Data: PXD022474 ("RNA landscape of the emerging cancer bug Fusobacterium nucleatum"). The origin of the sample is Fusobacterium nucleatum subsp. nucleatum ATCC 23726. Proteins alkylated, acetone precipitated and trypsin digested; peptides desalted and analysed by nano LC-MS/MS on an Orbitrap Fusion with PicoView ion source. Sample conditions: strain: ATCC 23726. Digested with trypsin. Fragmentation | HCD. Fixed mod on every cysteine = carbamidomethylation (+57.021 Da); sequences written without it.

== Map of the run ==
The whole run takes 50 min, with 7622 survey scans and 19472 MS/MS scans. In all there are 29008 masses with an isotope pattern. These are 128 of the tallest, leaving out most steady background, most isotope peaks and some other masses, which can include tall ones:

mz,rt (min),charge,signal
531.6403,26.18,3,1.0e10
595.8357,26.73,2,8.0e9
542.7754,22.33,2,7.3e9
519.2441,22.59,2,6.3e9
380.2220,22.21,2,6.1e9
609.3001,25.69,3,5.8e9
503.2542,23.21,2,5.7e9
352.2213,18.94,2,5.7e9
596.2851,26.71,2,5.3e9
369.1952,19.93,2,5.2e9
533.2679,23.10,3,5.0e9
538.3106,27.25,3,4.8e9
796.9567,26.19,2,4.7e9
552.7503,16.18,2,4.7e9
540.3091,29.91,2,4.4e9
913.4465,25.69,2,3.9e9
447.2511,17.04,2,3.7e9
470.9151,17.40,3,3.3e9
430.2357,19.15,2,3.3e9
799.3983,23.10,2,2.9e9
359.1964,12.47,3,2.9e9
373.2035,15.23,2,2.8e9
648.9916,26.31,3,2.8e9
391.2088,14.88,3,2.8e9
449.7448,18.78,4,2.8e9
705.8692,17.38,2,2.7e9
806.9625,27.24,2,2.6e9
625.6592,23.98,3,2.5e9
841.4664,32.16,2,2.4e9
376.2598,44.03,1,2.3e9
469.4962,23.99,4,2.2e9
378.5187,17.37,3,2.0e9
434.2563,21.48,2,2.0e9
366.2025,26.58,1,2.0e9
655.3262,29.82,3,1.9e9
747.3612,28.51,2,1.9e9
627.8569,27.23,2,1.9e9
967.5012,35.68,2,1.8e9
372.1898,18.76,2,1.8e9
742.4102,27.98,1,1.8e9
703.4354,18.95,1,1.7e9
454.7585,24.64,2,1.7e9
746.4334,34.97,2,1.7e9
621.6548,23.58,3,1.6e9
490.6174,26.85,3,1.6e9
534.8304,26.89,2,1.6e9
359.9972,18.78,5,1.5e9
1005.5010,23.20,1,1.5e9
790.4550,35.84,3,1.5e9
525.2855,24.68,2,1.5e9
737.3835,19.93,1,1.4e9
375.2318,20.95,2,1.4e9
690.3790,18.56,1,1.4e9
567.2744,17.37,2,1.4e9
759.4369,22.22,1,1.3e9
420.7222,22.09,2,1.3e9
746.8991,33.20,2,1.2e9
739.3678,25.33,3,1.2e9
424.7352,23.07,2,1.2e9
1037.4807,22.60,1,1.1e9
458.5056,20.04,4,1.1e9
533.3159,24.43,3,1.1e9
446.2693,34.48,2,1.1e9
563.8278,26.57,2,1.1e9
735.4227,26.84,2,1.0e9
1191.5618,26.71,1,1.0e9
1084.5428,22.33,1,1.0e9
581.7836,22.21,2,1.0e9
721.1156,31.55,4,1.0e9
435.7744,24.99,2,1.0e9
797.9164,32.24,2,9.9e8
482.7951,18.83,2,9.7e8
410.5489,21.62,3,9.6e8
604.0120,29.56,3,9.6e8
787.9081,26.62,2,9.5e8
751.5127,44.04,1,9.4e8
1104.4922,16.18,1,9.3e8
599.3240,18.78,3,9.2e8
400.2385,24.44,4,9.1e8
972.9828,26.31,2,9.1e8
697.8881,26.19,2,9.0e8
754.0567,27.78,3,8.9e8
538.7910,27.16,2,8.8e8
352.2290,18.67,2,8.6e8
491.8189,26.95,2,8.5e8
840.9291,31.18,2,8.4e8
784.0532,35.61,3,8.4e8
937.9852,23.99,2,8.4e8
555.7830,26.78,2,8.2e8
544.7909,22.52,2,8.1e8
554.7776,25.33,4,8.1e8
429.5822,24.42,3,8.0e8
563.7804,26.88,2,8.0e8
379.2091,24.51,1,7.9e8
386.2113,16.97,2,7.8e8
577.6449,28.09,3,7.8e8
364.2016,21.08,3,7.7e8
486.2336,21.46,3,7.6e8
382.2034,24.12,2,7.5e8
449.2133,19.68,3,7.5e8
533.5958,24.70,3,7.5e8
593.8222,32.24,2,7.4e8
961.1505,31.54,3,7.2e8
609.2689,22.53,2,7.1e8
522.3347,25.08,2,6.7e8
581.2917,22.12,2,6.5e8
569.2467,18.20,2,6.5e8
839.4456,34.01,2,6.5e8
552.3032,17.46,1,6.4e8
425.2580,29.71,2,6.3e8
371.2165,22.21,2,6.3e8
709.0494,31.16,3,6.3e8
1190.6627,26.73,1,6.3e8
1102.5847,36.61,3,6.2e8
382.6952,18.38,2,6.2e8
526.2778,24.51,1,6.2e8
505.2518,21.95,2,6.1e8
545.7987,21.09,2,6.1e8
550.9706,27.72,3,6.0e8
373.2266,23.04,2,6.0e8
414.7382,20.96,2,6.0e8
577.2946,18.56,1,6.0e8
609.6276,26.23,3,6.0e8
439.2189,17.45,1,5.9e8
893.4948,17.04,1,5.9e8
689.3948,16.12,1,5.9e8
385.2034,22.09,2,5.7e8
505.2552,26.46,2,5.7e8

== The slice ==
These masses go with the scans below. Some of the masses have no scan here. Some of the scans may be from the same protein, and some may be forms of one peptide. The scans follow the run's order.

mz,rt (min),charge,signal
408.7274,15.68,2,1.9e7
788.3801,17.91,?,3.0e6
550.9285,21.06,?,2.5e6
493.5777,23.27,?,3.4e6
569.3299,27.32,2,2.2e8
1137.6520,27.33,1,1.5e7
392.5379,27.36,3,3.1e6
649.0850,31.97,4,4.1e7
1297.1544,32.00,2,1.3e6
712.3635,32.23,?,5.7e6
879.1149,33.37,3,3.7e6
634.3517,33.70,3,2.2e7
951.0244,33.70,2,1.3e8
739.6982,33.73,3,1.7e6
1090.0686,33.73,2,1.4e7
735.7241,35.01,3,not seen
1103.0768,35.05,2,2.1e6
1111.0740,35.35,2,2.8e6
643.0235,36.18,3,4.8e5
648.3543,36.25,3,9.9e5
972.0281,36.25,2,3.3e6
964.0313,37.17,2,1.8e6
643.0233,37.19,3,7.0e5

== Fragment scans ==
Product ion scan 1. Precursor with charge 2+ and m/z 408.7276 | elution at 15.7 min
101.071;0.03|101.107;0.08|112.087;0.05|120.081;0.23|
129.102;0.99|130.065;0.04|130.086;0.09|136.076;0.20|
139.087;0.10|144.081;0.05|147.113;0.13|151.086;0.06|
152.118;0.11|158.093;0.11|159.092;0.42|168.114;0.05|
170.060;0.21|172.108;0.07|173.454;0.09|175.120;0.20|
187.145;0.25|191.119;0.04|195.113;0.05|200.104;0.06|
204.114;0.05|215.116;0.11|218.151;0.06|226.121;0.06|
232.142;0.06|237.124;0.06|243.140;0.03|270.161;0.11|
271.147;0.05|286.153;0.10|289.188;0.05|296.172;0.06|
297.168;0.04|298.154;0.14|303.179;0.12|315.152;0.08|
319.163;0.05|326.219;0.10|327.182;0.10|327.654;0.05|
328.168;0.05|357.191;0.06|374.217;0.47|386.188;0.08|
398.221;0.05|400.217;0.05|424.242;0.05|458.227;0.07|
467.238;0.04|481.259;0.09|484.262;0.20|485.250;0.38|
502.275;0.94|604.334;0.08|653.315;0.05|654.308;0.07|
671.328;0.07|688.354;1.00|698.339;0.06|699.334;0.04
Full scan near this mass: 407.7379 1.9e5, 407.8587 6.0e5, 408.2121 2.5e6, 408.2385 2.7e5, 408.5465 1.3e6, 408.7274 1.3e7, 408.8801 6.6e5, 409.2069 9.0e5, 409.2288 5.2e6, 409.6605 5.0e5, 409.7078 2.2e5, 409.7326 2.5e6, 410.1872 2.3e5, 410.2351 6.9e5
Putative peptide: KWQAAGR
Reliability: 99%
Explained peaks:
101.071;0.03 imm(Q)|101.107;0.08 a1+|112.087;0.05 imm(R-NH3)|120.081;0.23 none|
129.102;0.99 none|130.065;0.04 none|130.086;0.09 none|136.076;0.20 none|
139.087;0.10 none|144.081;0.05 none|147.113;0.13 none|151.086;0.06 none|
152.118;0.11 none|158.093;0.11 y1-NH3+|159.092;0.42 imm(W)|168.114;0.05 none|
170.060;0.21 none|172.108;0.07 int QA-CO|173.454;0.09 none|175.120;0.20 y1+|
187.145;0.25 none|191.119;0.04 none|195.113;0.05 none|200.104;0.06 int QA|
204.114;0.05 none|215.116;0.11 y2-NH3+|218.151;0.06 none|226.121;0.06 none|
232.142;0.06 y2+|237.124;0.06 none|243.140;0.03 none|270.161;0.11 none|
271.147;0.05 none|286.153;0.10 y3-NH3+|289.188;0.05 none|296.172;0.06 none|
297.168;0.04 none|298.154;0.14 b2-NH3+|303.179;0.12 y3+|315.152;0.08 none|
319.163;0.05 none|326.219;0.10 none|327.182;0.10 none|327.654;0.05 none|
328.168;0.05 none|357.191;0.06 y4-NH3+|374.217;0.47 y4+|386.188;0.08 none|
398.221;0.05 none|400.217;0.05 prec-NH3++|424.242;0.05 none|458.227;0.07 none|
467.238;0.04 none|481.259;0.09 none|484.262;0.20 none|485.250;0.38 y5-NH3+|
502.275;0.94 y5+|604.334;0.08 none|653.315;0.05 none|654.308;0.07 none|
671.328;0.07 y6-NH3+|688.354;1.00 y6+|698.339;0.06 none|699.334;0.04 none

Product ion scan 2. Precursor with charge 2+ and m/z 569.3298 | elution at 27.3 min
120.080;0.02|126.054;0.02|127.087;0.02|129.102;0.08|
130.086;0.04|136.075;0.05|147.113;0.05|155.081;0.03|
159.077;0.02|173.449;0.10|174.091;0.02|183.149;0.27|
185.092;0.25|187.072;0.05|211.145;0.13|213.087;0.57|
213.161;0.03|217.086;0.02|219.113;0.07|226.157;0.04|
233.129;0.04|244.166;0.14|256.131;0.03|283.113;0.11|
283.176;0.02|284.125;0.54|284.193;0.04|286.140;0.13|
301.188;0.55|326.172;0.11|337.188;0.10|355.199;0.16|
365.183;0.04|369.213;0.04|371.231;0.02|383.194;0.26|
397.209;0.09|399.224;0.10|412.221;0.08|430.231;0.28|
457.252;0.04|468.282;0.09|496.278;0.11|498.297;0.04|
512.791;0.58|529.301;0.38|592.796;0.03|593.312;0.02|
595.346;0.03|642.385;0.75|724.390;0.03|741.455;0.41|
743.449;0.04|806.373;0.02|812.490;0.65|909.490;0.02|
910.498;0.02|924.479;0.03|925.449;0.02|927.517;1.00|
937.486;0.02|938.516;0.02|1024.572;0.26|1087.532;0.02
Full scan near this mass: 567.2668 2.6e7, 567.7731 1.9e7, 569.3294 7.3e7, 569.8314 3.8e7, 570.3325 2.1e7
Putative peptide: LPDAVIVEGPK
Reliability: 99%
Explained peaks:
120.080;0.02 none|126.054;0.02 none|127.087;0.02 int GP-CO|129.102;0.08 y1-H2O+|
130.086;0.04 y1-NH3+|136.075;0.05 none|147.113;0.05 y1+|155.081;0.03 int GP|
159.077;0.02 int DA-CO|173.449;0.10 none|174.091;0.02 none|183.149;0.27 a2+|
185.092;0.25 int PD-CO|187.072;0.05 int DA|211.145;0.13 b2+|213.087;0.57 int PD|
213.161;0.03 int VI|217.086;0.02 none|219.113;0.07 none|226.157;0.04 y2-H2O+|
233.129;0.04 none|244.166;0.14 y2+|256.131;0.03 none|283.113;0.11 none|
283.176;0.02 y3-H2O+|284.125;0.54 int PDA|284.193;0.04 none|286.140;0.13 int DAV|
301.188;0.55 y3+|326.172;0.11 b3+|337.188;0.10 none|355.199;0.16 none|
365.183;0.04 none|369.213;0.04 a4+|371.231;0.02 y7++|383.194;0.26 int PDAV|
397.209;0.09 b4+|399.224;0.10 int DAVI|412.221;0.08 y4-H2O+|430.231;0.28 y4+|
457.252;0.04 none|468.282;0.09 a5+|496.278;0.11 b5+|498.297;0.04 none|
512.791;0.58 y10++|529.301;0.38 y5+|592.796;0.03 none|593.312;0.02 none|
595.346;0.03 int PDAVIV|642.385;0.75 y6+|724.390;0.03 none|741.455;0.41 y7+|
743.449;0.04 none|806.373;0.02 none|812.490;0.65 y8+|909.490;0.02 none|
910.498;0.02 y9-NH3+|924.479;0.03 none|925.449;0.02 none|927.517;1.00 y9+|
937.486;0.02 none|938.516;0.02 none|1024.572;0.26 y10+|1087.532;0.02 none

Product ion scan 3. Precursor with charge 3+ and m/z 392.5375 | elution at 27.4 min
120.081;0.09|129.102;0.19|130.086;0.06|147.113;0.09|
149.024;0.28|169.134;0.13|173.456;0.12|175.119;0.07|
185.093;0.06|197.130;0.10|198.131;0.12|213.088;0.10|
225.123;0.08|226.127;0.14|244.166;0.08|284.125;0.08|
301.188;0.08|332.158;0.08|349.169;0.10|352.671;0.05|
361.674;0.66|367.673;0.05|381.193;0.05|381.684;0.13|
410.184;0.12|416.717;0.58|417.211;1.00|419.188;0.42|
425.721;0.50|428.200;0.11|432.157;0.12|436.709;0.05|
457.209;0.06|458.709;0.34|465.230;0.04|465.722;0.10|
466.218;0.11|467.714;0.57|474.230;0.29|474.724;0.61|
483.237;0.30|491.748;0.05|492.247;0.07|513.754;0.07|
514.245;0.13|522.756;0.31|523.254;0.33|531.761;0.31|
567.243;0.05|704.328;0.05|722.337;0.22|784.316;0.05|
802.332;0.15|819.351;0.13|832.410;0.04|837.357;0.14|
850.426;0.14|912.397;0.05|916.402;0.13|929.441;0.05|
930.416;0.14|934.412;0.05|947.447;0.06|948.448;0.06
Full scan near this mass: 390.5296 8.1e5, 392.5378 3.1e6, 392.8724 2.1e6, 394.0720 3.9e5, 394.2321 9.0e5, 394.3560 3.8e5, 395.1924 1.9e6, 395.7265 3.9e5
Compared with scan 2, the neutral mass is about 37.95 Da heavier. The peaks in common include that scan's y1+, y2+ and y3+. Shifted by that mass, divided by the ion's charge: scan 2's y5+ to 567.243, y10++ to 531.761.
Putative peptide: LPDAVIVEGPK with a calcium ion in place of two protons (+37.947 Da) (unlocalised)
Reliability: 90%
Explained peaks:
120.081;0.09 none|129.102;0.19 y1-H2O+|130.086;0.06 y1-NH3+|147.113;0.09 y1+|
149.024;0.28 none|169.134;0.13 none|173.456;0.12 none|175.119;0.07 none|
185.093;0.06 int PD-CO|197.130;0.10 none|198.131;0.12 none|213.088;0.10 int PD|
225.123;0.08 none|226.127;0.14 none|244.166;0.08 y2+|284.125;0.08 y5++|
301.188;0.08 y3+|332.158;0.08 y6-NH3++|349.169;0.10 none|352.671;0.05 none|
361.674;0.66 none|367.673;0.05 none|381.193;0.05 none|381.684;0.13 none|
410.184;0.12 none|416.717;0.58 y8-H2O++|417.211;1.00 y8-NH3++|419.188;0.42 none|
425.721;0.50 y8++|428.200;0.11 none|432.157;0.12 none|436.709;0.05 none|
457.209;0.06 none|458.709;0.34 none|465.230;0.04 none|465.722;0.10 none|
466.218;0.11 none|467.714;0.57 none|474.230;0.29 y9-H2O++|474.724;0.61 y9-NH3++|
483.237;0.30 y9++|491.748;0.05 none|492.247;0.07 none|513.754;0.07 none|
514.245;0.13 none|522.756;0.31 y10-H2O++|523.254;0.33 y10-NH3++|531.761;0.31 y10++|
567.243;0.05 y5+|704.328;0.05 none|722.337;0.22 none|784.316;0.05 none|
802.332;0.15 none|819.351;0.13 none|832.410;0.04 none|837.357;0.14 none|
850.426;0.14 none|912.397;0.05 none|916.402;0.13 none|929.441;0.05 none|
930.416;0.14 none|934.412;0.05 none|947.447;0.06 y9-H2O+|948.448;0.06 y9-H2O+ isotope

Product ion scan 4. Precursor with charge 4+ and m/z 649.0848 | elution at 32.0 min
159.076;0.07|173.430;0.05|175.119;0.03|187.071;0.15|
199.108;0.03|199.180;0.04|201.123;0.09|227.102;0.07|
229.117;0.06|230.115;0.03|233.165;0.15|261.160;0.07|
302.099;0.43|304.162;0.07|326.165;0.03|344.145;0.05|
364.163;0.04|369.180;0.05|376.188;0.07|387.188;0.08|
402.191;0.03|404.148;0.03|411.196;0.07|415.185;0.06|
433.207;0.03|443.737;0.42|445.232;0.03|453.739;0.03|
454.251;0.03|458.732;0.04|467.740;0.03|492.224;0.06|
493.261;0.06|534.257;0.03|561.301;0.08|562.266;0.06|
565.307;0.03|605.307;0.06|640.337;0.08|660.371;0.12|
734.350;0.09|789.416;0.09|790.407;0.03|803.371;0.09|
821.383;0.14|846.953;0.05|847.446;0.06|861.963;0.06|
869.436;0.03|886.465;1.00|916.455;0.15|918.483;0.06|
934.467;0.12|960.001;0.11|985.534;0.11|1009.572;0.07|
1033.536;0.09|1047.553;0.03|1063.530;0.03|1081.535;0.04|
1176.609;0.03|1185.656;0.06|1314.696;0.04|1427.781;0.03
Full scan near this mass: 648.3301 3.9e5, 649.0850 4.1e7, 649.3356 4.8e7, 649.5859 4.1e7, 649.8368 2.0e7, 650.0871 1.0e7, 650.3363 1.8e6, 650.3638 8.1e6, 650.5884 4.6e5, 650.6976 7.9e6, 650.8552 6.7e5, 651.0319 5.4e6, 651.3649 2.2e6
Putative peptide: ADDLFIPEHQLESIVPEVKEER
Reliability: 50%
Alternatives: ADDLFLPEHQLESIVPEVKEER (prob. 50%)
Explained peaks for the leading candidate:
159.076;0.07 a2+|173.430;0.05 none|175.119;0.03 y1+|187.071;0.15 b2+|
199.108;0.03 int PE-CO|199.180;0.04 none|201.123;0.09 int SI|227.102;0.07 int PE|
229.117;0.06 int DL|230.115;0.03 none|233.165;0.15 int LF-CO|261.160;0.07 int LF|
302.099;0.43 b3+|304.162;0.07 y2+|326.165;0.03 none|344.145;0.05 int DDL|
364.163;0.04 int PEH|369.180;0.05 none|376.188;0.07 int DLF|387.188;0.08 a4+|
402.191;0.03 none|404.148;0.03 none|411.196;0.07 none|415.185;0.06 b4+|
433.207;0.03 y3+|443.737;0.42 y7++|445.232;0.03 none|453.739;0.03 none|
454.251;0.03 none|458.732;0.04 none|467.740;0.03 none|492.224;0.06 int PEHQ|
493.261;0.06 none|534.257;0.03 none|561.301;0.08 y4+|562.266;0.06 none|
565.307;0.03 none|605.307;0.06 int PEHQL|640.337;0.08 y16+++|660.371;0.12 y5+|
734.350;0.09 int PEHQLE|789.416;0.09 y6+|790.407;0.03 none|803.371;0.09 none|
821.383;0.14 none|846.953;0.05 y14++|847.446;0.06 none|861.963;0.06 none|
869.436;0.03 y7-NH3+|886.465;1.00 y7+|916.455;0.15 none|918.483;0.06 none|
934.467;0.12 none|960.001;0.11 y16++|985.534;0.11 y8+|1009.572;0.07 none|
1033.536;0.09 none|1047.553;0.03 none|1063.530;0.03 none|1081.535;0.04 none|
1176.609;0.03 none|1185.656;0.06 y10+|1314.696;0.04 y11+|1427.781;0.03 y12+

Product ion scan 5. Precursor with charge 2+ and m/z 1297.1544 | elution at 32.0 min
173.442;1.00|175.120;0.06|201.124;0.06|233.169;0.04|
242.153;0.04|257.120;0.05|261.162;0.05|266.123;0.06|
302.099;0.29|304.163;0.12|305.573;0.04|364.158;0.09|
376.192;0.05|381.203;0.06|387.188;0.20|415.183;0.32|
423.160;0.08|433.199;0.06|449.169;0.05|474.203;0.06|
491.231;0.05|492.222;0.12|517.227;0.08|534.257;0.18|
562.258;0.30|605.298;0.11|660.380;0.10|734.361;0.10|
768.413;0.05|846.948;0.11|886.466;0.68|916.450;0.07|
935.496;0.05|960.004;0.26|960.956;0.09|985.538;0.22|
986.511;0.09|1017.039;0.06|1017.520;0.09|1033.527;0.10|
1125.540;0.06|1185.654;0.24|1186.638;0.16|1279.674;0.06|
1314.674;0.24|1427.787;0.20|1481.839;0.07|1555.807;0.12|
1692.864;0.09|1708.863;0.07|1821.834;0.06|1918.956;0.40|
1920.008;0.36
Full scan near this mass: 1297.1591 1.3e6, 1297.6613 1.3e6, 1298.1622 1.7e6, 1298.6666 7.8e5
Putative peptide: ADDLFIPEHQLESIVPEVKEER
Reliability: 45%
Alternatives: ADDLFLPEHQLESIVPEVKEER (prob. 45%)
Explained peaks for the leading candidate:
173.442;1.00 none|175.120;0.06 y1+|201.124;0.06 int SI|233.169;0.04 none|
242.153;0.04 int QL|257.120;0.05 none|261.162;0.05 int LF|266.123;0.06 int HQ|
302.099;0.29 b3+|304.163;0.12 y2+|305.573;0.04 none|364.158;0.09 none|
376.192;0.05 none|381.203;0.06 none|387.188;0.20 a4+|415.183;0.32 b4+|
423.160;0.08 none|433.199;0.06 y3+|449.169;0.05 none|474.203;0.06 none|
491.231;0.05 none|492.222;0.12 int PEHQ|517.227;0.08 none|534.257;0.18 a5+|
562.258;0.30 b5+|605.298;0.11 none|660.380;0.10 y5+|734.361;0.10 none|
768.413;0.05 none|846.948;0.11 y14++|886.466;0.68 y7+|916.450;0.07 none|
935.496;0.05 none|960.004;0.26 y16++|960.956;0.09 none|985.538;0.22 y8+|
986.511;0.09 none|1017.039;0.06 none|1017.520;0.09 none|1033.527;0.10 none|
1125.540;0.06 none|1185.654;0.24 y10+|1186.638;0.16 none|1279.674;0.06 none|
1314.674;0.24 y11+|1427.787;0.20 y12+|1481.839;0.07 none|1555.807;0.12 y13+|
1692.864;0.09 y14+|1708.863;0.07 none|1821.834;0.06 none|1918.956;0.40 y16+|
1920.008;0.36 none

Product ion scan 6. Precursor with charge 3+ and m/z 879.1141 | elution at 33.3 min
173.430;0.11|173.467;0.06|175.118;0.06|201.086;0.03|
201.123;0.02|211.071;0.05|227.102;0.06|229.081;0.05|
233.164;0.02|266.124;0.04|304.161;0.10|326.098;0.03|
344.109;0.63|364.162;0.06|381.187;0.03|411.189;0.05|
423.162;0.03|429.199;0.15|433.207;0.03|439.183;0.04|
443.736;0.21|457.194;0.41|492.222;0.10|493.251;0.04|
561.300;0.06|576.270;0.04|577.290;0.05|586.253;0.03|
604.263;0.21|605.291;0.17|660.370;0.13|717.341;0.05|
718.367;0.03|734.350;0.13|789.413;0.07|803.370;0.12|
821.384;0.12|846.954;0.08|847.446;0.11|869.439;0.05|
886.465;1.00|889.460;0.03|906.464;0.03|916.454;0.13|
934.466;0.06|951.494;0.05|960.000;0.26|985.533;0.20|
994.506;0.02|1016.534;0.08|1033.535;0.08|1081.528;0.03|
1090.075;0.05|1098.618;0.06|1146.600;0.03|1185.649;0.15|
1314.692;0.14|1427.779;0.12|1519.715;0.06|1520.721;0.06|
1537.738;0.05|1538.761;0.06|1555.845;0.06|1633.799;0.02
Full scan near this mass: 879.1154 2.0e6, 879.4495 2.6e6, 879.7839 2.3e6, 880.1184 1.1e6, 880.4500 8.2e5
Putative peptide: (+42.01)-ADDLFIPEHQLESIVPEVKEER
Reliability: 45%
Alternatives: (+42.01)-ADDLFLPEHQLESIVPEVKEER (prob. 45%)
Explained peaks for the leading candidate:
173.430;0.11 none|173.467;0.06 none|175.118;0.06 y1+|201.086;0.03 a2+|
201.123;0.02 int SI|211.071;0.05 b2-H2O+|227.102;0.06 int PE|229.081;0.05 b2+|
233.164;0.02 none|266.124;0.04 int HQ|304.161;0.10 y2+|326.098;0.03 b3-H2O+|
344.109;0.63 b3+|364.162;0.06 int PEH|381.187;0.03 none|411.189;0.05 none|
423.162;0.03 none|429.199;0.15 a4+|433.207;0.03 y3+|439.183;0.04 b4-H2O+|
443.736;0.21 y7++|457.194;0.41 b4+|492.222;0.10 int PEHQ|493.251;0.04 none|
561.300;0.06 y4+|576.270;0.04 a5+|577.290;0.05 none|586.253;0.03 b5-H2O+|
604.263;0.21 b5+|605.291;0.17 none|660.370;0.13 y5+|717.341;0.05 b6+|
718.367;0.03 none|734.350;0.13 int PEHQLE|789.413;0.07 y6+|803.370;0.12 none|
821.384;0.12 none|846.954;0.08 y14++|847.446;0.11 none|869.439;0.05 y7-NH3+|
886.465;1.00 y7+|889.460;0.03 none|906.464;0.03 none|916.454;0.13 none|
934.466;0.06 none|951.494;0.05 y16-NH3++|960.000;0.26 y16++|985.533;0.20 y8+|
994.506;0.02 none|1016.534;0.08 y17++|1033.535;0.08 none|1081.528;0.03 none|
1090.075;0.05 y18++|1098.618;0.06 y9+|1146.600;0.03 none|1185.649;0.15 y10+|
1314.692;0.14 y11+|1427.779;0.12 y12+|1519.715;0.06 b13-H2O+|1520.721;0.06 b13-H2O+ isotope|
1537.738;0.05 none|1538.761;0.06 none|1555.845;0.06 y13+|1633.799;0.02 none

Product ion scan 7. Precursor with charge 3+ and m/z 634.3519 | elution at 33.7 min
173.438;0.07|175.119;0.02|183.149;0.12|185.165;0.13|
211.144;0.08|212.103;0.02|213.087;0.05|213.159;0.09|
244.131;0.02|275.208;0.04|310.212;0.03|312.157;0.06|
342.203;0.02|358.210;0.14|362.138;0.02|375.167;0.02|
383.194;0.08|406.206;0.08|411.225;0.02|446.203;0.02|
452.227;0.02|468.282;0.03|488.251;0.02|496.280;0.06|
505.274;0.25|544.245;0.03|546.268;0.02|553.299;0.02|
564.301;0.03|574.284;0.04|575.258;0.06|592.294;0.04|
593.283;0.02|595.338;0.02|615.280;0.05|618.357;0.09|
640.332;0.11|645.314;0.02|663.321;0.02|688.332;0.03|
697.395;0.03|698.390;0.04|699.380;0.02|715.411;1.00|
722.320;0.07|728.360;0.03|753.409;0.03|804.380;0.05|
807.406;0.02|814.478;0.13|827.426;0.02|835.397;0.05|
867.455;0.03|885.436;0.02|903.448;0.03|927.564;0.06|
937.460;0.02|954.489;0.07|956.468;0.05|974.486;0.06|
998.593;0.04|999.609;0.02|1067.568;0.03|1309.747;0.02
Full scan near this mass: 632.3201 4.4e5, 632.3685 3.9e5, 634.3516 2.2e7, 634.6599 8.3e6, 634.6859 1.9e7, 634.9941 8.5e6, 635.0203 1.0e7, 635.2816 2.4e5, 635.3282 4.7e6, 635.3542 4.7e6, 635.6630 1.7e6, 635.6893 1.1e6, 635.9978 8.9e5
Putative peptide: LVESYPDVAIVPIVSSGR
Reliability: 99%
Explained peaks:
173.438;0.07 none|175.119;0.02 y1+|183.149;0.12 int PI-CO|185.165;0.13 a2+|
211.144;0.08 int PI|212.103;0.02 none|213.087;0.05 int PD|213.159;0.09 b2+|
244.131;0.02 none|275.208;0.04 none|310.212;0.03 int IVP|312.157;0.06 int PDV|
342.203;0.02 b3+|358.210;0.14 y7++|362.138;0.02 none|375.167;0.02 none|
383.194;0.08 int PDVA|406.206;0.08 y4+|411.225;0.02 b4-H2O+|446.203;0.02 none|
452.227;0.02 none|468.282;0.03 none|488.251;0.02 y5-NH3+|496.280;0.06 int PDVAI|
505.274;0.25 y5+|544.245;0.03 none|546.268;0.02 none|553.299;0.02 none|
564.301;0.03 a5+|574.284;0.04 b5-H2O+|575.258;0.06 none|592.294;0.04 b5+|
593.283;0.02 none|595.338;0.02 none|615.280;0.05 none|618.357;0.09 y6+|
640.332;0.11 none|645.314;0.02 none|663.321;0.02 none|688.332;0.03 none|
697.395;0.03 y7-H2O+|698.390;0.04 y7-NH3+|699.380;0.02 none|715.411;1.00 y7+|
722.320;0.07 none|728.360;0.03 none|753.409;0.03 none|804.380;0.05 b7+|
807.406;0.02 none|814.478;0.13 y8+|827.426;0.02 none|835.397;0.05 none|
867.455;0.03 none|885.436;0.02 b8-H2O+|903.448;0.03 b8+|927.564;0.06 y9+|
937.460;0.02 none|954.489;0.07 none|956.468;0.05 b9-H2O+|974.486;0.06 b9+|
998.593;0.04 y10+|999.609;0.02 none|1067.568;0.03 none|1309.747;0.02 y13+
Likely co-fragmented peptide: FPNYAEILSNISYDKK, 3+, precursor 634.66. Ions: y2+ 275.208, y4+ 553.299, y5+ 640.332, b6+ 722.320, b7+ 835.397, y7+ 867.455, y8+ 954.489, y9+ 1067.568

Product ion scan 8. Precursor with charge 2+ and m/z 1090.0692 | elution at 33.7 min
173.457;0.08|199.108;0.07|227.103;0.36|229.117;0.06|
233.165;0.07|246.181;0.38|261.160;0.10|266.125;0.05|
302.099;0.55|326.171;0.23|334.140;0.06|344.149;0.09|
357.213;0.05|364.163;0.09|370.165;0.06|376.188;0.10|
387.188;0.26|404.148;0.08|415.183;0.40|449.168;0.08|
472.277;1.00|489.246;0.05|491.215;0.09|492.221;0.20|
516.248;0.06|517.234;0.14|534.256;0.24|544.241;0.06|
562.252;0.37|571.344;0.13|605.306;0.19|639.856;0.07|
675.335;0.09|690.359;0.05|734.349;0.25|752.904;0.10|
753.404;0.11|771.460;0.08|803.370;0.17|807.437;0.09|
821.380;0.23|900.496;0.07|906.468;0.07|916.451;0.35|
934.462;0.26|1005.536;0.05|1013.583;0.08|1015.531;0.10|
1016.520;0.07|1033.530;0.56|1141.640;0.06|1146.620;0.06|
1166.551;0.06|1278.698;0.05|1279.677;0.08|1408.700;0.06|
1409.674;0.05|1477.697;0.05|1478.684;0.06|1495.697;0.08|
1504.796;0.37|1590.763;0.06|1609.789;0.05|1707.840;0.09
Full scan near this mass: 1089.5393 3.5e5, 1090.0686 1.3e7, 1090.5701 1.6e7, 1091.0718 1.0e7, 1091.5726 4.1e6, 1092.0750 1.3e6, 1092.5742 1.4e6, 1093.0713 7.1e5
Putative peptide: ADDLFIPEHQLESIVPEVK
Reliability: 50%
Alternatives: ADDLFLPEHQLESIVPEVK (prob. 50%)
Explained peaks for the leading candidate:
173.457;0.08 none|199.108;0.07 int PE-CO|227.103;0.36 int PE|229.117;0.06 int DL|
233.165;0.07 int LF-CO|246.181;0.38 y2+|261.160;0.10 int LF|266.125;0.05 int HQ|
302.099;0.55 b3+|326.171;0.23 int VPE|334.140;0.06 none|344.149;0.09 none|
357.213;0.05 y3-H2O+|364.163;0.09 int PEH|370.165;0.06 none|376.188;0.10 int DLF|
387.188;0.26 a4+|404.148;0.08 none|415.183;0.40 b4+|449.168;0.08 none|
472.277;1.00 y4+|489.246;0.05 none|491.215;0.09 int DDLF|492.221;0.20 int PEHQ|
516.248;0.06 none|517.234;0.14 none|534.256;0.24 a5+|544.241;0.06 b5-H2O+|
562.252;0.37 b5+|571.344;0.13 y5+|605.306;0.19 int PEHQL|639.856;0.07 y11++|
675.335;0.09 b6+|690.359;0.05 none|734.349;0.25 int PEHQLE|752.904;0.10 y13++|
753.404;0.11 y13++ isotope|771.460;0.08 y7+|803.370;0.17 none|807.437;0.09 none|
821.380;0.23 none|900.496;0.07 y8+|906.468;0.07 none|916.451;0.35 none|
934.462;0.26 none|1005.536;0.05 none|1013.583;0.08 y9+|1015.531;0.10 none|
1016.520;0.07 none|1033.530;0.56 none|1141.640;0.06 y10+|1146.620;0.06 none|
1166.551;0.06 b10+|1278.698;0.05 y11+|1279.677;0.08 none|1408.700;0.06 none|
1409.674;0.05 none|1477.697;0.05 b13-H2O+|1478.684;0.06 b13-NH3+|1495.697;0.08 b13+|
1504.796;0.37 y13+|1590.763;0.06 b14-H2O+|1609.789;0.05 none|1707.840;0.09 b15+

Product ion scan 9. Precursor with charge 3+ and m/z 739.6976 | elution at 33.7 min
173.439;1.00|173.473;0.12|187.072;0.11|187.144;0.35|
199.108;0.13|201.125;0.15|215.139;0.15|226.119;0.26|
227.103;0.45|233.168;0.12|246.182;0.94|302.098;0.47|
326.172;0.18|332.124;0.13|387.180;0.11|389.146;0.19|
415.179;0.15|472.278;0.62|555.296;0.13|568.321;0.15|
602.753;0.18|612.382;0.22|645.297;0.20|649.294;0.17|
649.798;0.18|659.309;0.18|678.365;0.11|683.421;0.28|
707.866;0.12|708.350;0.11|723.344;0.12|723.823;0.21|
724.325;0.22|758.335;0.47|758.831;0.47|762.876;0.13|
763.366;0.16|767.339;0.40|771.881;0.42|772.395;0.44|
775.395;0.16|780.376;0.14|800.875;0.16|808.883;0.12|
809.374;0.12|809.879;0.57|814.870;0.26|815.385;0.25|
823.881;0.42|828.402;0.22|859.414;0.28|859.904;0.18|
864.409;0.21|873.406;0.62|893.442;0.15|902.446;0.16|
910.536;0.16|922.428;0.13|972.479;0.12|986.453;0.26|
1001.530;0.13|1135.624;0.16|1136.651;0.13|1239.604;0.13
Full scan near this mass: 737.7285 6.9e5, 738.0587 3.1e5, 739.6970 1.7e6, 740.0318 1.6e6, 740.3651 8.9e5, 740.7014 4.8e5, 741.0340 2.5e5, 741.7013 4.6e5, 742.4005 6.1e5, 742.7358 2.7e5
Putative peptide: ADDLFIPEHQLESIVPEVK with a calcium ion in place of two protons (+37.947 Da) (unlocalised)
Reliability: 45%
Alternatives: ADDLFLPEHQLESIVPEVK + a calcium ion in place of two protons (+37.947 Da) (site open) (prob. 45%)
Explained peaks for the leading candidate:
173.439;1.00 none|173.473;0.12 none|187.072;0.11 b2+|187.144;0.35 none|
199.108;0.13 int PE-CO|201.125;0.15 int SI|215.139;0.15 none|226.119;0.26 none|
227.103;0.45 int PE|233.168;0.12 none|246.182;0.94 y2+|302.098;0.47 b3+|
326.172;0.18 int VPE|332.124;0.13 none|387.180;0.11 none|389.146;0.19 none|
415.179;0.15 b4+|472.278;0.62 y4+|555.296;0.13 none|568.321;0.15 none|
602.753;0.18 b10++|612.382;0.22 none|645.297;0.20 none|649.294;0.17 none|
649.798;0.18 none|659.309;0.18 none|678.365;0.11 none|683.421;0.28 none|
707.866;0.12 none|708.350;0.11 none|723.344;0.12 y12++|723.823;0.21 b12++|
724.325;0.22 b12++ isotope|758.335;0.47 b13-H2O++|758.831;0.47 b13-NH3++|762.876;0.13 y13-H2O++|
763.366;0.16 y13-NH3++|767.339;0.40 b13++|771.881;0.42 y13++|772.395;0.44 b7+|
775.395;0.16 none|780.376;0.14 none|800.875;0.16 none|808.883;0.12 none|
809.374;0.12 none|809.879;0.57 none|814.870;0.26 b14-H2O++|815.385;0.25 none|
823.881;0.42 b14++|828.402;0.22 none|859.414;0.28 none|859.904;0.18 none|
864.409;0.21 b15-H2O++|873.406;0.62 b15++|893.442;0.15 y15-NH3++|902.446;0.16 none|
910.536;0.16 none|922.428;0.13 none|972.479;0.12 none|986.453;0.26 b17++|
1001.530;0.13 none|1135.624;0.16 none|1136.651;0.13 none|1239.604;0.13 none

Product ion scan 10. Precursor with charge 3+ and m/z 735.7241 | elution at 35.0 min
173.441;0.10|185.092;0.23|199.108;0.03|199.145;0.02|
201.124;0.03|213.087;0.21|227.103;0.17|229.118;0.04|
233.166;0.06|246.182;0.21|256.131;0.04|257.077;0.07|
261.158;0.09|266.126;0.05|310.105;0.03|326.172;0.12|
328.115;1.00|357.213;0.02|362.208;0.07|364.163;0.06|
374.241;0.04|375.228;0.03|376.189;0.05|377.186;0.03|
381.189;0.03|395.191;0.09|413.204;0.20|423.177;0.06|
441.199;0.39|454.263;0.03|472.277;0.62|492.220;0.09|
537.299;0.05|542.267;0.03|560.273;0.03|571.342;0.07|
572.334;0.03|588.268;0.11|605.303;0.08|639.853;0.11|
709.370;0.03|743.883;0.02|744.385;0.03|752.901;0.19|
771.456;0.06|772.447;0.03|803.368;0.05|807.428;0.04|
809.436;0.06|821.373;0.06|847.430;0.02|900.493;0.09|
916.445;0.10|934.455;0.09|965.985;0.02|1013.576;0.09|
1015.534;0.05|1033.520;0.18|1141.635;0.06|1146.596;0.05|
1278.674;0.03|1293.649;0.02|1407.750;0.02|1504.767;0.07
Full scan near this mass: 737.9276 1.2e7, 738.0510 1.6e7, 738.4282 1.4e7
Putative peptide: (+26.02)-ADDLFIPEHQLESIVPEVK
Reliability: 45%
Alternatives: (+26.02)-ADDLFLPEHQLESIVPEVK (prob. 45%)
Explained peaks for the leading candidate:
173.441;0.10 none|185.092;0.23 a2+|199.108;0.03 int PE-CO|199.145;0.02 none|
201.124;0.03 int SI|213.087;0.21 b2+|227.103;0.17 int PE|229.118;0.04 int DL|
233.166;0.06 int LF-CO|246.182;0.21 y2+|256.131;0.04 none|257.077;0.07 none|
261.158;0.09 int LF|266.126;0.05 int HQ|310.105;0.03 b3-H2O+|326.172;0.12 int VPE|
328.115;1.00 b3+|357.213;0.02 y3-H2O+|362.208;0.07 none|364.163;0.06 int PEH|
374.241;0.04 int LFI|375.228;0.03 y3+|376.189;0.05 none|377.186;0.03 none|
381.189;0.03 none|395.191;0.09 none|413.204;0.20 a4+|423.177;0.06 none|
441.199;0.39 b4+|454.263;0.03 y4-H2O+|472.277;0.62 y4+|492.220;0.09 int PEHQ|
537.299;0.05 none|542.267;0.03 none|560.273;0.03 a5+|571.342;0.07 y5+|
572.334;0.03 none|588.268;0.11 b5+|605.303;0.08 int PEHQL|639.853;0.11 y11++|
709.370;0.03 none|743.883;0.02 none|744.385;0.03 y13-NH3++|752.901;0.19 y13++|
771.456;0.06 y7+|772.447;0.03 none|803.368;0.05 none|807.428;0.04 none|
809.436;0.06 y14++|821.373;0.06 none|847.430;0.02 none|900.493;0.09 y8+|
916.445;0.10 none|934.455;0.09 none|965.985;0.02 none|1013.576;0.09 y9+|
1015.534;0.05 none|1033.520;0.18 none|1141.635;0.06 y10+|1146.596;0.05 none|
1278.674;0.03 none|1293.649;0.02 none|1407.750;0.02 y12+|1504.767;0.07 none

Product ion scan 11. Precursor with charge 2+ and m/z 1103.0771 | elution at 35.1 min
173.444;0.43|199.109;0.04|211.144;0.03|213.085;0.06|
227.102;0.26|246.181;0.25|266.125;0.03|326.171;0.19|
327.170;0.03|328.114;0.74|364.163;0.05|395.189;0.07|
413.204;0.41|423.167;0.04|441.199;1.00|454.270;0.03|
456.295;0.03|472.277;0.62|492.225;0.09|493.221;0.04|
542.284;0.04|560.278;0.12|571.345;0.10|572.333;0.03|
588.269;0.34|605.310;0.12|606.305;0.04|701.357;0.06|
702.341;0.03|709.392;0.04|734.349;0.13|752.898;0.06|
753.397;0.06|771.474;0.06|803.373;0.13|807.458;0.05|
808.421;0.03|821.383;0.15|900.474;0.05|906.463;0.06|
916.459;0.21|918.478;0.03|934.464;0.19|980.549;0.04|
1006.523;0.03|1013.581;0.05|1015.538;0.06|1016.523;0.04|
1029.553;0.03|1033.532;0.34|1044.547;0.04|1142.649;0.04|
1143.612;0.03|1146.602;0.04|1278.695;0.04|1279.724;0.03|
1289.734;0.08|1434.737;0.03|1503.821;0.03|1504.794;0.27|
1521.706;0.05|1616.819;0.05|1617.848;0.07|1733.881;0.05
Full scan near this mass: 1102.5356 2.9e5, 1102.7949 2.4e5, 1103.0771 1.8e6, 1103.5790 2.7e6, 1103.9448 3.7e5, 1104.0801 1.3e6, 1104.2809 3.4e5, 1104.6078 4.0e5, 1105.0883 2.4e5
Putative peptide: (+26.02)-ADDLFIPEHQLESIVPEVK
Reliability: 45%
Alternatives: (+26.02)-ADDLFLPEHQLESIVPEVK (prob. 45%)
Explained peaks for the leading candidate:
173.444;0.43 none|199.109;0.04 int PE-CO|211.144;0.03 int IP|213.085;0.06 b2+|
227.102;0.26 int PE|246.181;0.25 y2+|266.125;0.03 int HQ|326.171;0.19 int VPE|
327.170;0.03 none|328.114;0.74 b3+|364.163;0.05 int PEH|395.189;0.07 none|
413.204;0.41 a4+|423.167;0.04 none|441.199;1.00 b4+|454.270;0.03 y4-H2O+|
456.295;0.03 none|472.277;0.62 y4+|492.225;0.09 none|493.221;0.04 none|
542.284;0.04 none|560.278;0.12 none|571.345;0.10 y5+|572.333;0.03 none|
588.269;0.34 b5+|605.310;0.12 none|606.305;0.04 none|701.357;0.06 b6+|
702.341;0.03 none|709.392;0.04 none|734.349;0.13 int PEHQLE|752.898;0.06 y13++|
753.397;0.06 y13++ isotope|771.474;0.06 y7+|803.373;0.13 none|807.458;0.05 none|
808.421;0.03 none|821.383;0.15 none|900.474;0.05 none|906.463;0.06 none|
916.459;0.21 none|918.478;0.03 none|934.464;0.19 none|980.549;0.04 none|
1006.523;0.03 none|1013.581;0.05 y9+|1015.538;0.06 none|1016.523;0.04 none|
1029.553;0.03 none|1033.532;0.34 none|1044.547;0.04 none|1142.649;0.04 none|
1143.612;0.03 none|1146.602;0.04 none|1278.695;0.04 y11+|1279.724;0.03 none|
1289.734;0.08 none|1434.737;0.03 none|1503.821;0.03 none|1504.794;0.27 y13+|
1521.706;0.05 b13+|1616.819;0.05 b14-H2O+|1617.848;0.07 none|1733.881;0.05 b15+

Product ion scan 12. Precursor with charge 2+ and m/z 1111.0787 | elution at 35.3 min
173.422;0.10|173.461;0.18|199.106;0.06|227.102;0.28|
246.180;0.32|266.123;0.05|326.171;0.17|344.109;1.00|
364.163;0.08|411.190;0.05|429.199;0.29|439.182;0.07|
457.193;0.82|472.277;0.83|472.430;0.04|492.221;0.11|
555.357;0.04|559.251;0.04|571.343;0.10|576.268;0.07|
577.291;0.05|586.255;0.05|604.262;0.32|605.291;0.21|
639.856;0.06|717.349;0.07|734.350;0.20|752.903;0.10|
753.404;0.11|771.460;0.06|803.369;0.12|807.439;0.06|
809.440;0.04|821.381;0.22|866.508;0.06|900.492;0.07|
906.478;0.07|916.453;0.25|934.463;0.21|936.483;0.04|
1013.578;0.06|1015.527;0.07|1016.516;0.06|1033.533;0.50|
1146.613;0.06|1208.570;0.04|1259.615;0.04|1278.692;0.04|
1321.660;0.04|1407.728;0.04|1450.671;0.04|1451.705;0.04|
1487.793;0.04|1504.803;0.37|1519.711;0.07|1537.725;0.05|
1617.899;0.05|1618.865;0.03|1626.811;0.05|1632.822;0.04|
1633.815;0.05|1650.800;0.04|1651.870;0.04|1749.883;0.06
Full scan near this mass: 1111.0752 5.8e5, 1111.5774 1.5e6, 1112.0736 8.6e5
Putative peptide: (+42.01)-ADDLFIPEHQLESIVPEVK
Reliability: 40%
Alternatives: (+42.01)-ADDLFLPEHQLESIVPEVK (prob. 40%)
Explained peaks for the leading candidate:
173.422;0.10 none|173.461;0.18 none|199.106;0.06 int PE-CO|227.102;0.28 int PE|
246.180;0.32 y2+|266.123;0.05 int HQ|326.171;0.17 int VPE|344.109;1.00 b3+|
364.163;0.08 int PEH|411.190;0.05 none|429.199;0.29 a4+|439.182;0.07 b4-H2O+|
457.193;0.82 b4+|472.277;0.83 y4+|472.430;0.04 none|492.221;0.11 int PEHQ|
555.357;0.04 none|559.251;0.04 none|571.343;0.10 y5+|576.268;0.07 a5+|
577.291;0.05 none|586.255;0.05 b5-H2O+|604.262;0.32 b5+|605.291;0.21 none|
639.856;0.06 y11++|717.349;0.07 b6+|734.350;0.20 int PEHQLE|752.903;0.10 y13++|
753.404;0.11 y13++ isotope|771.460;0.06 y7+|803.369;0.12 none|807.439;0.06 none|
809.440;0.04 y14++|821.381;0.22 none|866.508;0.06 none|900.492;0.07 y8+|
906.478;0.07 none|916.453;0.25 none|934.463;0.21 none|936.483;0.04 none|
1013.578;0.06 y9+|1015.527;0.07 none|1016.516;0.06 none|1033.533;0.50 none|
1146.613;0.06 none|1208.570;0.04 b10+|1259.615;0.04 none|1278.692;0.04 y11+|
1321.660;0.04 b11+|1407.728;0.04 y12+|1450.671;0.04 b12+|1451.705;0.04 none|
1487.793;0.04 y13-NH3+|1504.803;0.37 y13+|1519.711;0.07 b13-H2O+|1537.725;0.05 b13+|
1617.899;0.05 y14+|1618.865;0.03 none|1626.811;0.05 none|1632.822;0.04 b14-H2O+|
1633.815;0.05 b14-H2O+ isotope|1650.800;0.04 b14+|1651.870;0.04 none|1749.883;0.06 b15+

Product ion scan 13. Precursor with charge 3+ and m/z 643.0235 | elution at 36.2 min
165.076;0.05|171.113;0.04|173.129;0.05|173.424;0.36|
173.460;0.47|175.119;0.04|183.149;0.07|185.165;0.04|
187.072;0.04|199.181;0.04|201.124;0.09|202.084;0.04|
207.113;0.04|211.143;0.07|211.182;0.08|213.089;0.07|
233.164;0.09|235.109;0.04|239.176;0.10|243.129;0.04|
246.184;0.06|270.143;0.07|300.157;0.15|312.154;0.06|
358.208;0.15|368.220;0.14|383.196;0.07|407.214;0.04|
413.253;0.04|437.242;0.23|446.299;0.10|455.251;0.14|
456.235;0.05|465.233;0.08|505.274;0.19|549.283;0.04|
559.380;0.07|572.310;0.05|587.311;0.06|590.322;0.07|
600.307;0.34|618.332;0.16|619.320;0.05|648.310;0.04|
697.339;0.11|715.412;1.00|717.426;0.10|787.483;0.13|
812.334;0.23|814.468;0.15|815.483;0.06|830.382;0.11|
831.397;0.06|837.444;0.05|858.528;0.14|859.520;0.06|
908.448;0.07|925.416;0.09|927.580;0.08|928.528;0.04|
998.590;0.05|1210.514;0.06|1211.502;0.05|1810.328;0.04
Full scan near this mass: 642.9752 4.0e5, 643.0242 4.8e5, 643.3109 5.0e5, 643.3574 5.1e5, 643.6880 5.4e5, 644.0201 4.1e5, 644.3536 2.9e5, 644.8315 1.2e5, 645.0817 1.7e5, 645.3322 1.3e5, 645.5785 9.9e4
Against scan 7, the neutral mass is about 26.01 Da heavier. The peaks in common include that scan's y1+, y5+, y7+, y7++, y8+ and y10+. Shifted by that mass: that scan's b2+ to 239.176, b3+ to 368.220, b7+ to 830.382.
Putative peptide: (+26.02)-LVESYPDVAIVPIVSSGR
Reliability: 90%
Explained peaks:
165.076;0.05 none|171.113;0.04 int VA|173.129;0.05 none|173.424;0.36 none|
173.460;0.47 none|175.119;0.04 y1+|183.149;0.07 int PI-CO|185.165;0.04 none|
187.072;0.04 none|199.181;0.04 none|201.124;0.09 none|202.084;0.04 none|
207.113;0.04 none|211.143;0.07 int PI|211.182;0.08 a2+|213.089;0.07 int PD|
233.164;0.09 none|235.109;0.04 none|239.176;0.10 b2+|243.129;0.04 none|
246.184;0.06 none|270.143;0.07 none|300.157;0.15 none|312.154;0.06 int PDV|
358.208;0.15 y7++|368.220;0.14 b3+|383.196;0.07 none|407.214;0.04 none|
413.253;0.04 none|437.242;0.23 b4-H2O+|446.299;0.10 none|455.251;0.14 b4+|
456.235;0.05 none|465.233;0.08 none|505.274;0.19 y5+|549.283;0.04 none|
559.380;0.07 none|572.310;0.05 none|587.311;0.06 none|590.322;0.07 none|
600.307;0.34 b5-H2O+|618.332;0.16 none|619.320;0.05 none|648.310;0.04 none|
697.339;0.11 none|715.412;1.00 y7+|717.426;0.10 none|787.483;0.13 none|
812.334;0.23 none|814.468;0.15 y8+|815.483;0.06 none|830.382;0.11 b7+|
831.397;0.06 none|837.444;0.05 none|858.528;0.14 none|859.520;0.06 none|
908.448;0.07 none|925.416;0.09 none|927.580;0.08 none|928.528;0.04 none|
998.590;0.05 y10+|1210.514;0.06 none|1211.502;0.05 none|1810.328;0.04 none

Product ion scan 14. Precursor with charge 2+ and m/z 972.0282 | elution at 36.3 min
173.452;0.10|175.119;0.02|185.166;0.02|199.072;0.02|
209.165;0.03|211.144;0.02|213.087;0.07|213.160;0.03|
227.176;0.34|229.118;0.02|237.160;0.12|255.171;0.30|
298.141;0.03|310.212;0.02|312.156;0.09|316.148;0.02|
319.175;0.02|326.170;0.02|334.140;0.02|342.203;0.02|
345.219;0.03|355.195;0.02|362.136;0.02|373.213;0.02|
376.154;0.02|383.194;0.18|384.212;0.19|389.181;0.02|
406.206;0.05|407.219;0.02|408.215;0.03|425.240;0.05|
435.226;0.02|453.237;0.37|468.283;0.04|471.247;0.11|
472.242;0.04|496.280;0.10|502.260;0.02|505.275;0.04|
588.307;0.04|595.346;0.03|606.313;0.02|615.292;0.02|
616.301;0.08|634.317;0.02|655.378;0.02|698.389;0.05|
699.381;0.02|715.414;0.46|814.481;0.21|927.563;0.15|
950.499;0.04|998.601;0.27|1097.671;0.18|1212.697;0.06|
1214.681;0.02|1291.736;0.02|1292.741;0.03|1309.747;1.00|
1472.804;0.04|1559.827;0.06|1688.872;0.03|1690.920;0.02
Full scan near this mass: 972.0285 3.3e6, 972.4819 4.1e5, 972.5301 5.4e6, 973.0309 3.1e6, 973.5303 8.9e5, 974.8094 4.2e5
Compared with scan 7, the neutral mass is about 42.01 Da heavier. Shared peaks include that scan's y1+, y4+, y5+, y7+, y8+, y9+, y10+ and y13+. Shifted by that mass: that scan's b2+ to 255.171, b3+ to 384.212.
Putative peptide: (+42.01)-LVESYPDVAIVPIVSSGR
Reliability: 85%
Explained peaks:
173.452;0.10 none|175.119;0.02 y1+|185.166;0.02 int IV-CO|199.072;0.02 none|
209.165;0.03 none|211.144;0.02 int PI|213.087;0.07 int PD|213.160;0.03 int IV|
227.176;0.34 a2+|229.118;0.02 int VE|237.160;0.12 b2-H2O+|255.171;0.30 b2+|
298.141;0.03 int VES-H2O|310.212;0.02 int IVP|312.156;0.09 int PDV|316.148;0.02 int VES|
319.175;0.02 y3+|326.170;0.02 none|334.140;0.02 none|342.203;0.02 none|
345.219;0.03 none|355.195;0.02 none|362.136;0.02 none|373.213;0.02 none|
376.154;0.02 int YPD|383.194;0.18 int PDVA|384.212;0.19 b3+|389.181;0.02 y4-NH3+|
406.206;0.05 y4+|407.219;0.02 none|408.215;0.03 none|425.240;0.05 none|
435.226;0.02 none|453.237;0.37 b4-H2O+|468.283;0.04 none|471.247;0.11 b4+|
472.242;0.04 none|496.280;0.10 int PDVAI|502.260;0.02 none|505.275;0.04 y5+|
588.307;0.04 none|595.346;0.03 int PDVAIV|606.313;0.02 a5+|615.292;0.02 none|
616.301;0.08 b5-H2O+|634.317;0.02 b5+|655.378;0.02 y13++|698.389;0.05 y7-NH3+|
699.381;0.02 none|715.414;0.46 y7+|814.481;0.21 y8+|927.563;0.15 y9+|
950.499;0.04 none|998.601;0.27 y10+|1097.671;0.18 y11+|1212.697;0.06 y12+|
1214.681;0.02 none|1291.736;0.02 y13-H2O+|1292.741;0.03 none|1309.747;1.00 y13+|
1472.804;0.04 y14+|1559.827;0.06 none|1688.872;0.03 y16+|1690.920;0.02 none

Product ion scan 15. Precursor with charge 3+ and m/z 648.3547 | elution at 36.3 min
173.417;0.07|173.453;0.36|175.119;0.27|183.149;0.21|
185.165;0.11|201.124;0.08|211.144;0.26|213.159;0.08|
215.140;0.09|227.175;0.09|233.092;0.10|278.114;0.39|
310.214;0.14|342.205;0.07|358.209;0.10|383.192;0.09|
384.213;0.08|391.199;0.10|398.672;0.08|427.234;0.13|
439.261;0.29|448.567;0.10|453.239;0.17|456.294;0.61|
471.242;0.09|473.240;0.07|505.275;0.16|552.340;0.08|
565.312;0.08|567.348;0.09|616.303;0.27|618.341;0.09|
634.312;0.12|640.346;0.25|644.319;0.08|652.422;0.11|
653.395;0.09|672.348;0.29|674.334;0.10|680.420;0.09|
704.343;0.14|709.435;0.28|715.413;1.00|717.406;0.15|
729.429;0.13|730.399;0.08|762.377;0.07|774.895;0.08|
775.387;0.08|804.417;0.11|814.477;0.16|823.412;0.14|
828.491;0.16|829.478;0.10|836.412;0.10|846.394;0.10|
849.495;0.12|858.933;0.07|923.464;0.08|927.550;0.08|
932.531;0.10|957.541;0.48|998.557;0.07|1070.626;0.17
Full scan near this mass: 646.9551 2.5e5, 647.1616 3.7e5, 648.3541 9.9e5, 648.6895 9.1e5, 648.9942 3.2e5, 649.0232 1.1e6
The same neutral mass as scan 14, in a different charge state and at about the same time. Shared peaks include scan 14's b3+, b4+, b5+, y1+, y5+, y7+, y8+ and y9+.
Putative peptide: (+42.01)-LVESYPDVAIVPIVSSGR
Reliability: 80%
Explained peaks:
173.417;0.07 none|173.453;0.36 none|175.119;0.27 y1+|183.149;0.21 none|
185.165;0.11 none|201.124;0.08 none|211.144;0.26 none|213.159;0.08 none|
215.140;0.09 none|227.175;0.09 a2+|233.092;0.10 none|278.114;0.39 none|
310.214;0.14 int IVP|342.205;0.07 none|358.209;0.10 y7++|383.192;0.09 int PDVA|
384.213;0.08 b3+|391.199;0.10 none|398.672;0.08 none|427.234;0.13 none|
439.261;0.29 none|448.567;0.10 none|453.239;0.17 b4-H2O+|456.294;0.61 none|
471.242;0.09 b4+|473.240;0.07 none|505.275;0.16 y5+|552.340;0.08 none|
565.312;0.08 none|567.348;0.09 none|616.303;0.27 b5-H2O+|618.341;0.09 none|
634.312;0.12 b5+|640.346;0.25 none|644.319;0.08 none|652.422;0.11 none|
653.395;0.09 none|672.348;0.29 none|674.334;0.10 none|680.420;0.09 none|
704.343;0.14 none|709.435;0.28 none|715.413;1.00 y7+|717.406;0.15 none|
729.429;0.13 none|730.399;0.08 none|762.377;0.07 none|774.895;0.08 none|
775.387;0.08 none|804.417;0.11 none|814.477;0.16 y8+|823.412;0.14 none|
828.491;0.16 none|829.478;0.10 none|836.412;0.10 none|846.394;0.10 b7+|
849.495;0.12 none|858.933;0.07 none|923.464;0.08 none|927.550;0.08 y9+|
932.531;0.10 none|957.541;0.48 none|998.557;0.07 none|1070.626;0.17 none

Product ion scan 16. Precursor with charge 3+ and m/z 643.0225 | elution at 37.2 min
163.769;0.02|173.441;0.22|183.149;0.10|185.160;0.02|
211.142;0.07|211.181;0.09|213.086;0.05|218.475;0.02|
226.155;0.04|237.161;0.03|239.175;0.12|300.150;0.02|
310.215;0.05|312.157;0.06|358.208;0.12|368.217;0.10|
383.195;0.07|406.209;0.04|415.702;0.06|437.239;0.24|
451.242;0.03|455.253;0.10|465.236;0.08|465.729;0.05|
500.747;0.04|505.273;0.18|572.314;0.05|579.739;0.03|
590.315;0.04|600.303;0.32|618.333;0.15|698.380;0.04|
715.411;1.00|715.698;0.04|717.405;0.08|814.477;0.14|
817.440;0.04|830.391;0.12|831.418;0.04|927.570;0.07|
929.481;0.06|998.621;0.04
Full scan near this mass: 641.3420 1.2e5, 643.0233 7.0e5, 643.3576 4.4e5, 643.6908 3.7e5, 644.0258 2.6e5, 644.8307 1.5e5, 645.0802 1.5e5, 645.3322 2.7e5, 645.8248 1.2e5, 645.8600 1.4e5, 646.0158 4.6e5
Same precursor as scan 13. Shared peaks include that scan's b2+, b3+, b4+, b7+, y5+, y7+, y7++ and y8+.
Putative peptide: (+26.02)-LVESYPDVAIVPIVSSGR
Reliability: 85%
Explained peaks:
163.769;0.02 none|173.441;0.22 none|183.149;0.10 int PI-CO|185.160;0.02 none|
211.142;0.07 int PI|211.181;0.09 a2+|213.086;0.05 int PD|218.475;0.02 none|
226.155;0.04 none|237.161;0.03 none|239.175;0.12 b2+|300.150;0.02 none|
310.215;0.05 int IVP|312.157;0.06 int PDV|358.208;0.12 y7++|368.217;0.10 b3+|
383.195;0.07 int PDVA|406.209;0.04 y4+|415.702;0.06 none|437.239;0.24 b4-H2O+|
451.242;0.03 none|455.253;0.10 b4+|465.236;0.08 none|465.729;0.05 none|
500.747;0.04 none|505.273;0.18 y5+|572.314;0.05 none|579.739;0.03 none|
590.315;0.04 none|600.303;0.32 b5-H2O+|618.333;0.15 none|698.380;0.04 y7-NH3+|
715.411;1.00 y7+|715.698;0.04 none|717.405;0.08 none|814.477;0.14 y8+|
817.440;0.04 none|830.391;0.12 b7+|831.418;0.04 none|927.570;0.07 y9+|
929.481;0.06 none|998.621;0.04 none

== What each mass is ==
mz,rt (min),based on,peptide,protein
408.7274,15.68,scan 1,KWQAAGR,"Oxidoreductase, 2-nitropropane dioxygenase family protein (D5RAS2)"
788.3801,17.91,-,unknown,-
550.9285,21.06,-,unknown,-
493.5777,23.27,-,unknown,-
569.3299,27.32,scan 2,LPDAVIVEGPK,"Oxidoreductase, 2-nitropropane dioxygenase family protein (D5RAS2)"
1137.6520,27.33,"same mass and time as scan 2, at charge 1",LPDAVIVEGPK,"Oxidoreductase, 2-nitropropane dioxygenase family protein (D5RAS2)"
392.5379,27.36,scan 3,LPDAVIVEGPK + a calcium ion in place of two protons (+37.947 Da) (site open),"Oxidoreductase, 2-nitropropane dioxygenase family protein (D5RAS2)"
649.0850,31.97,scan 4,ADDLFIPEHQLESIVPEVKEER (I or L uncertain),"Oxidoreductase, 2-nitropropane dioxygenase family protein (D5RAS2)"
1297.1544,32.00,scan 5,ADDLFIPEHQLESIVPEVKEER (I or L uncertain),"Oxidoreductase, 2-nitropropane dioxygenase family protein (D5RAS2)"
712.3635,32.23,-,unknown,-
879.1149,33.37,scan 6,(+42.01)-ADDLFIPEHQLESIVPEVKEER (I or L uncertain),"Oxidoreductase, 2-nitropropane dioxygenase family protein (D5RAS2)"
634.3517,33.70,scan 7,LVESYPDVAIVPIVSSGR,"Oxidoreductase, 2-nitropropane dioxygenase family protein (D5RAS2)"
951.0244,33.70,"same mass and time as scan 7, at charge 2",LVESYPDVAIVPIVSSGR,"Oxidoreductase, 2-nitropropane dioxygenase family protein (D5RAS2)"
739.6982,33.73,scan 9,"ADDLFIPEHQLESIVPEVK and a calcium ion in place of two protons (+37.947 Da), position not fixed by the fragments (I or L uncertain)","Oxidoreductase, 2-nitropropane dioxygenase family protein (D5RAS2)"
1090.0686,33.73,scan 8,ADDLFIPEHQLESIVPEVK (I or L uncertain),"Oxidoreductase, 2-nitropropane dioxygenase family protein (D5RAS2)"
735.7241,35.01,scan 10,(+26.02)-ADDLFIPEHQLESIVPEVK (I or L uncertain),"Oxidoreductase, 2-nitropropane dioxygenase family protein (D5RAS2)"
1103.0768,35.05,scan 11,(+26.02)-ADDLFIPEHQLESIVPEVK (I or L uncertain),"Oxidoreductase, 2-nitropropane dioxygenase family protein (D5RAS2)"
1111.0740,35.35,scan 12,(+42.01)-ADDLFIPEHQLESIVPEVK (only a guess),"Oxidoreductase, 2-nitropropane dioxygenase family protein (D5RAS2), if the peptide is right"
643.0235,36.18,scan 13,(+26.02)-LVESYPDVAIVPIVSSGR,"Oxidoreductase, 2-nitropropane dioxygenase family protein (D5RAS2)"
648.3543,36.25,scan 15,(+42.01)-LVESYPDVAIVPIVSSGR (uncertain),"Oxidoreductase, 2-nitropropane dioxygenase family protein (D5RAS2), if the peptide is right"
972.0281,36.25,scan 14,(+42.01)-LVESYPDVAIVPIVSSGR,"Oxidoreductase, 2-nitropropane dioxygenase family protein (D5RAS2)"
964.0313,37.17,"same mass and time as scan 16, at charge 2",(+26.02)-LVESYPDVAIVPIVSSGR,"Oxidoreductase, 2-nitropropane dioxygenase family protein (D5RAS2)"
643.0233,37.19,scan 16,(+26.02)-LVESYPDVAIVPIVSSGR,"Oxidoreductase, 2-nitropropane dioxygenase family protein (D5RAS2)"

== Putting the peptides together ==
- Scans 1, 2, 3, 4, 5, 6, 7, 8, 9, 10, 11, 13, 14 and 16: 5 peptides of Oxidoreductase, 2-nitropropane dioxygenase family protein (HMPREF0397_0307, D5RAS2). These scans cover residues 134-151, 159-176 and 185-206 of its 382 residues. Scans 12 and 15 may belong here too.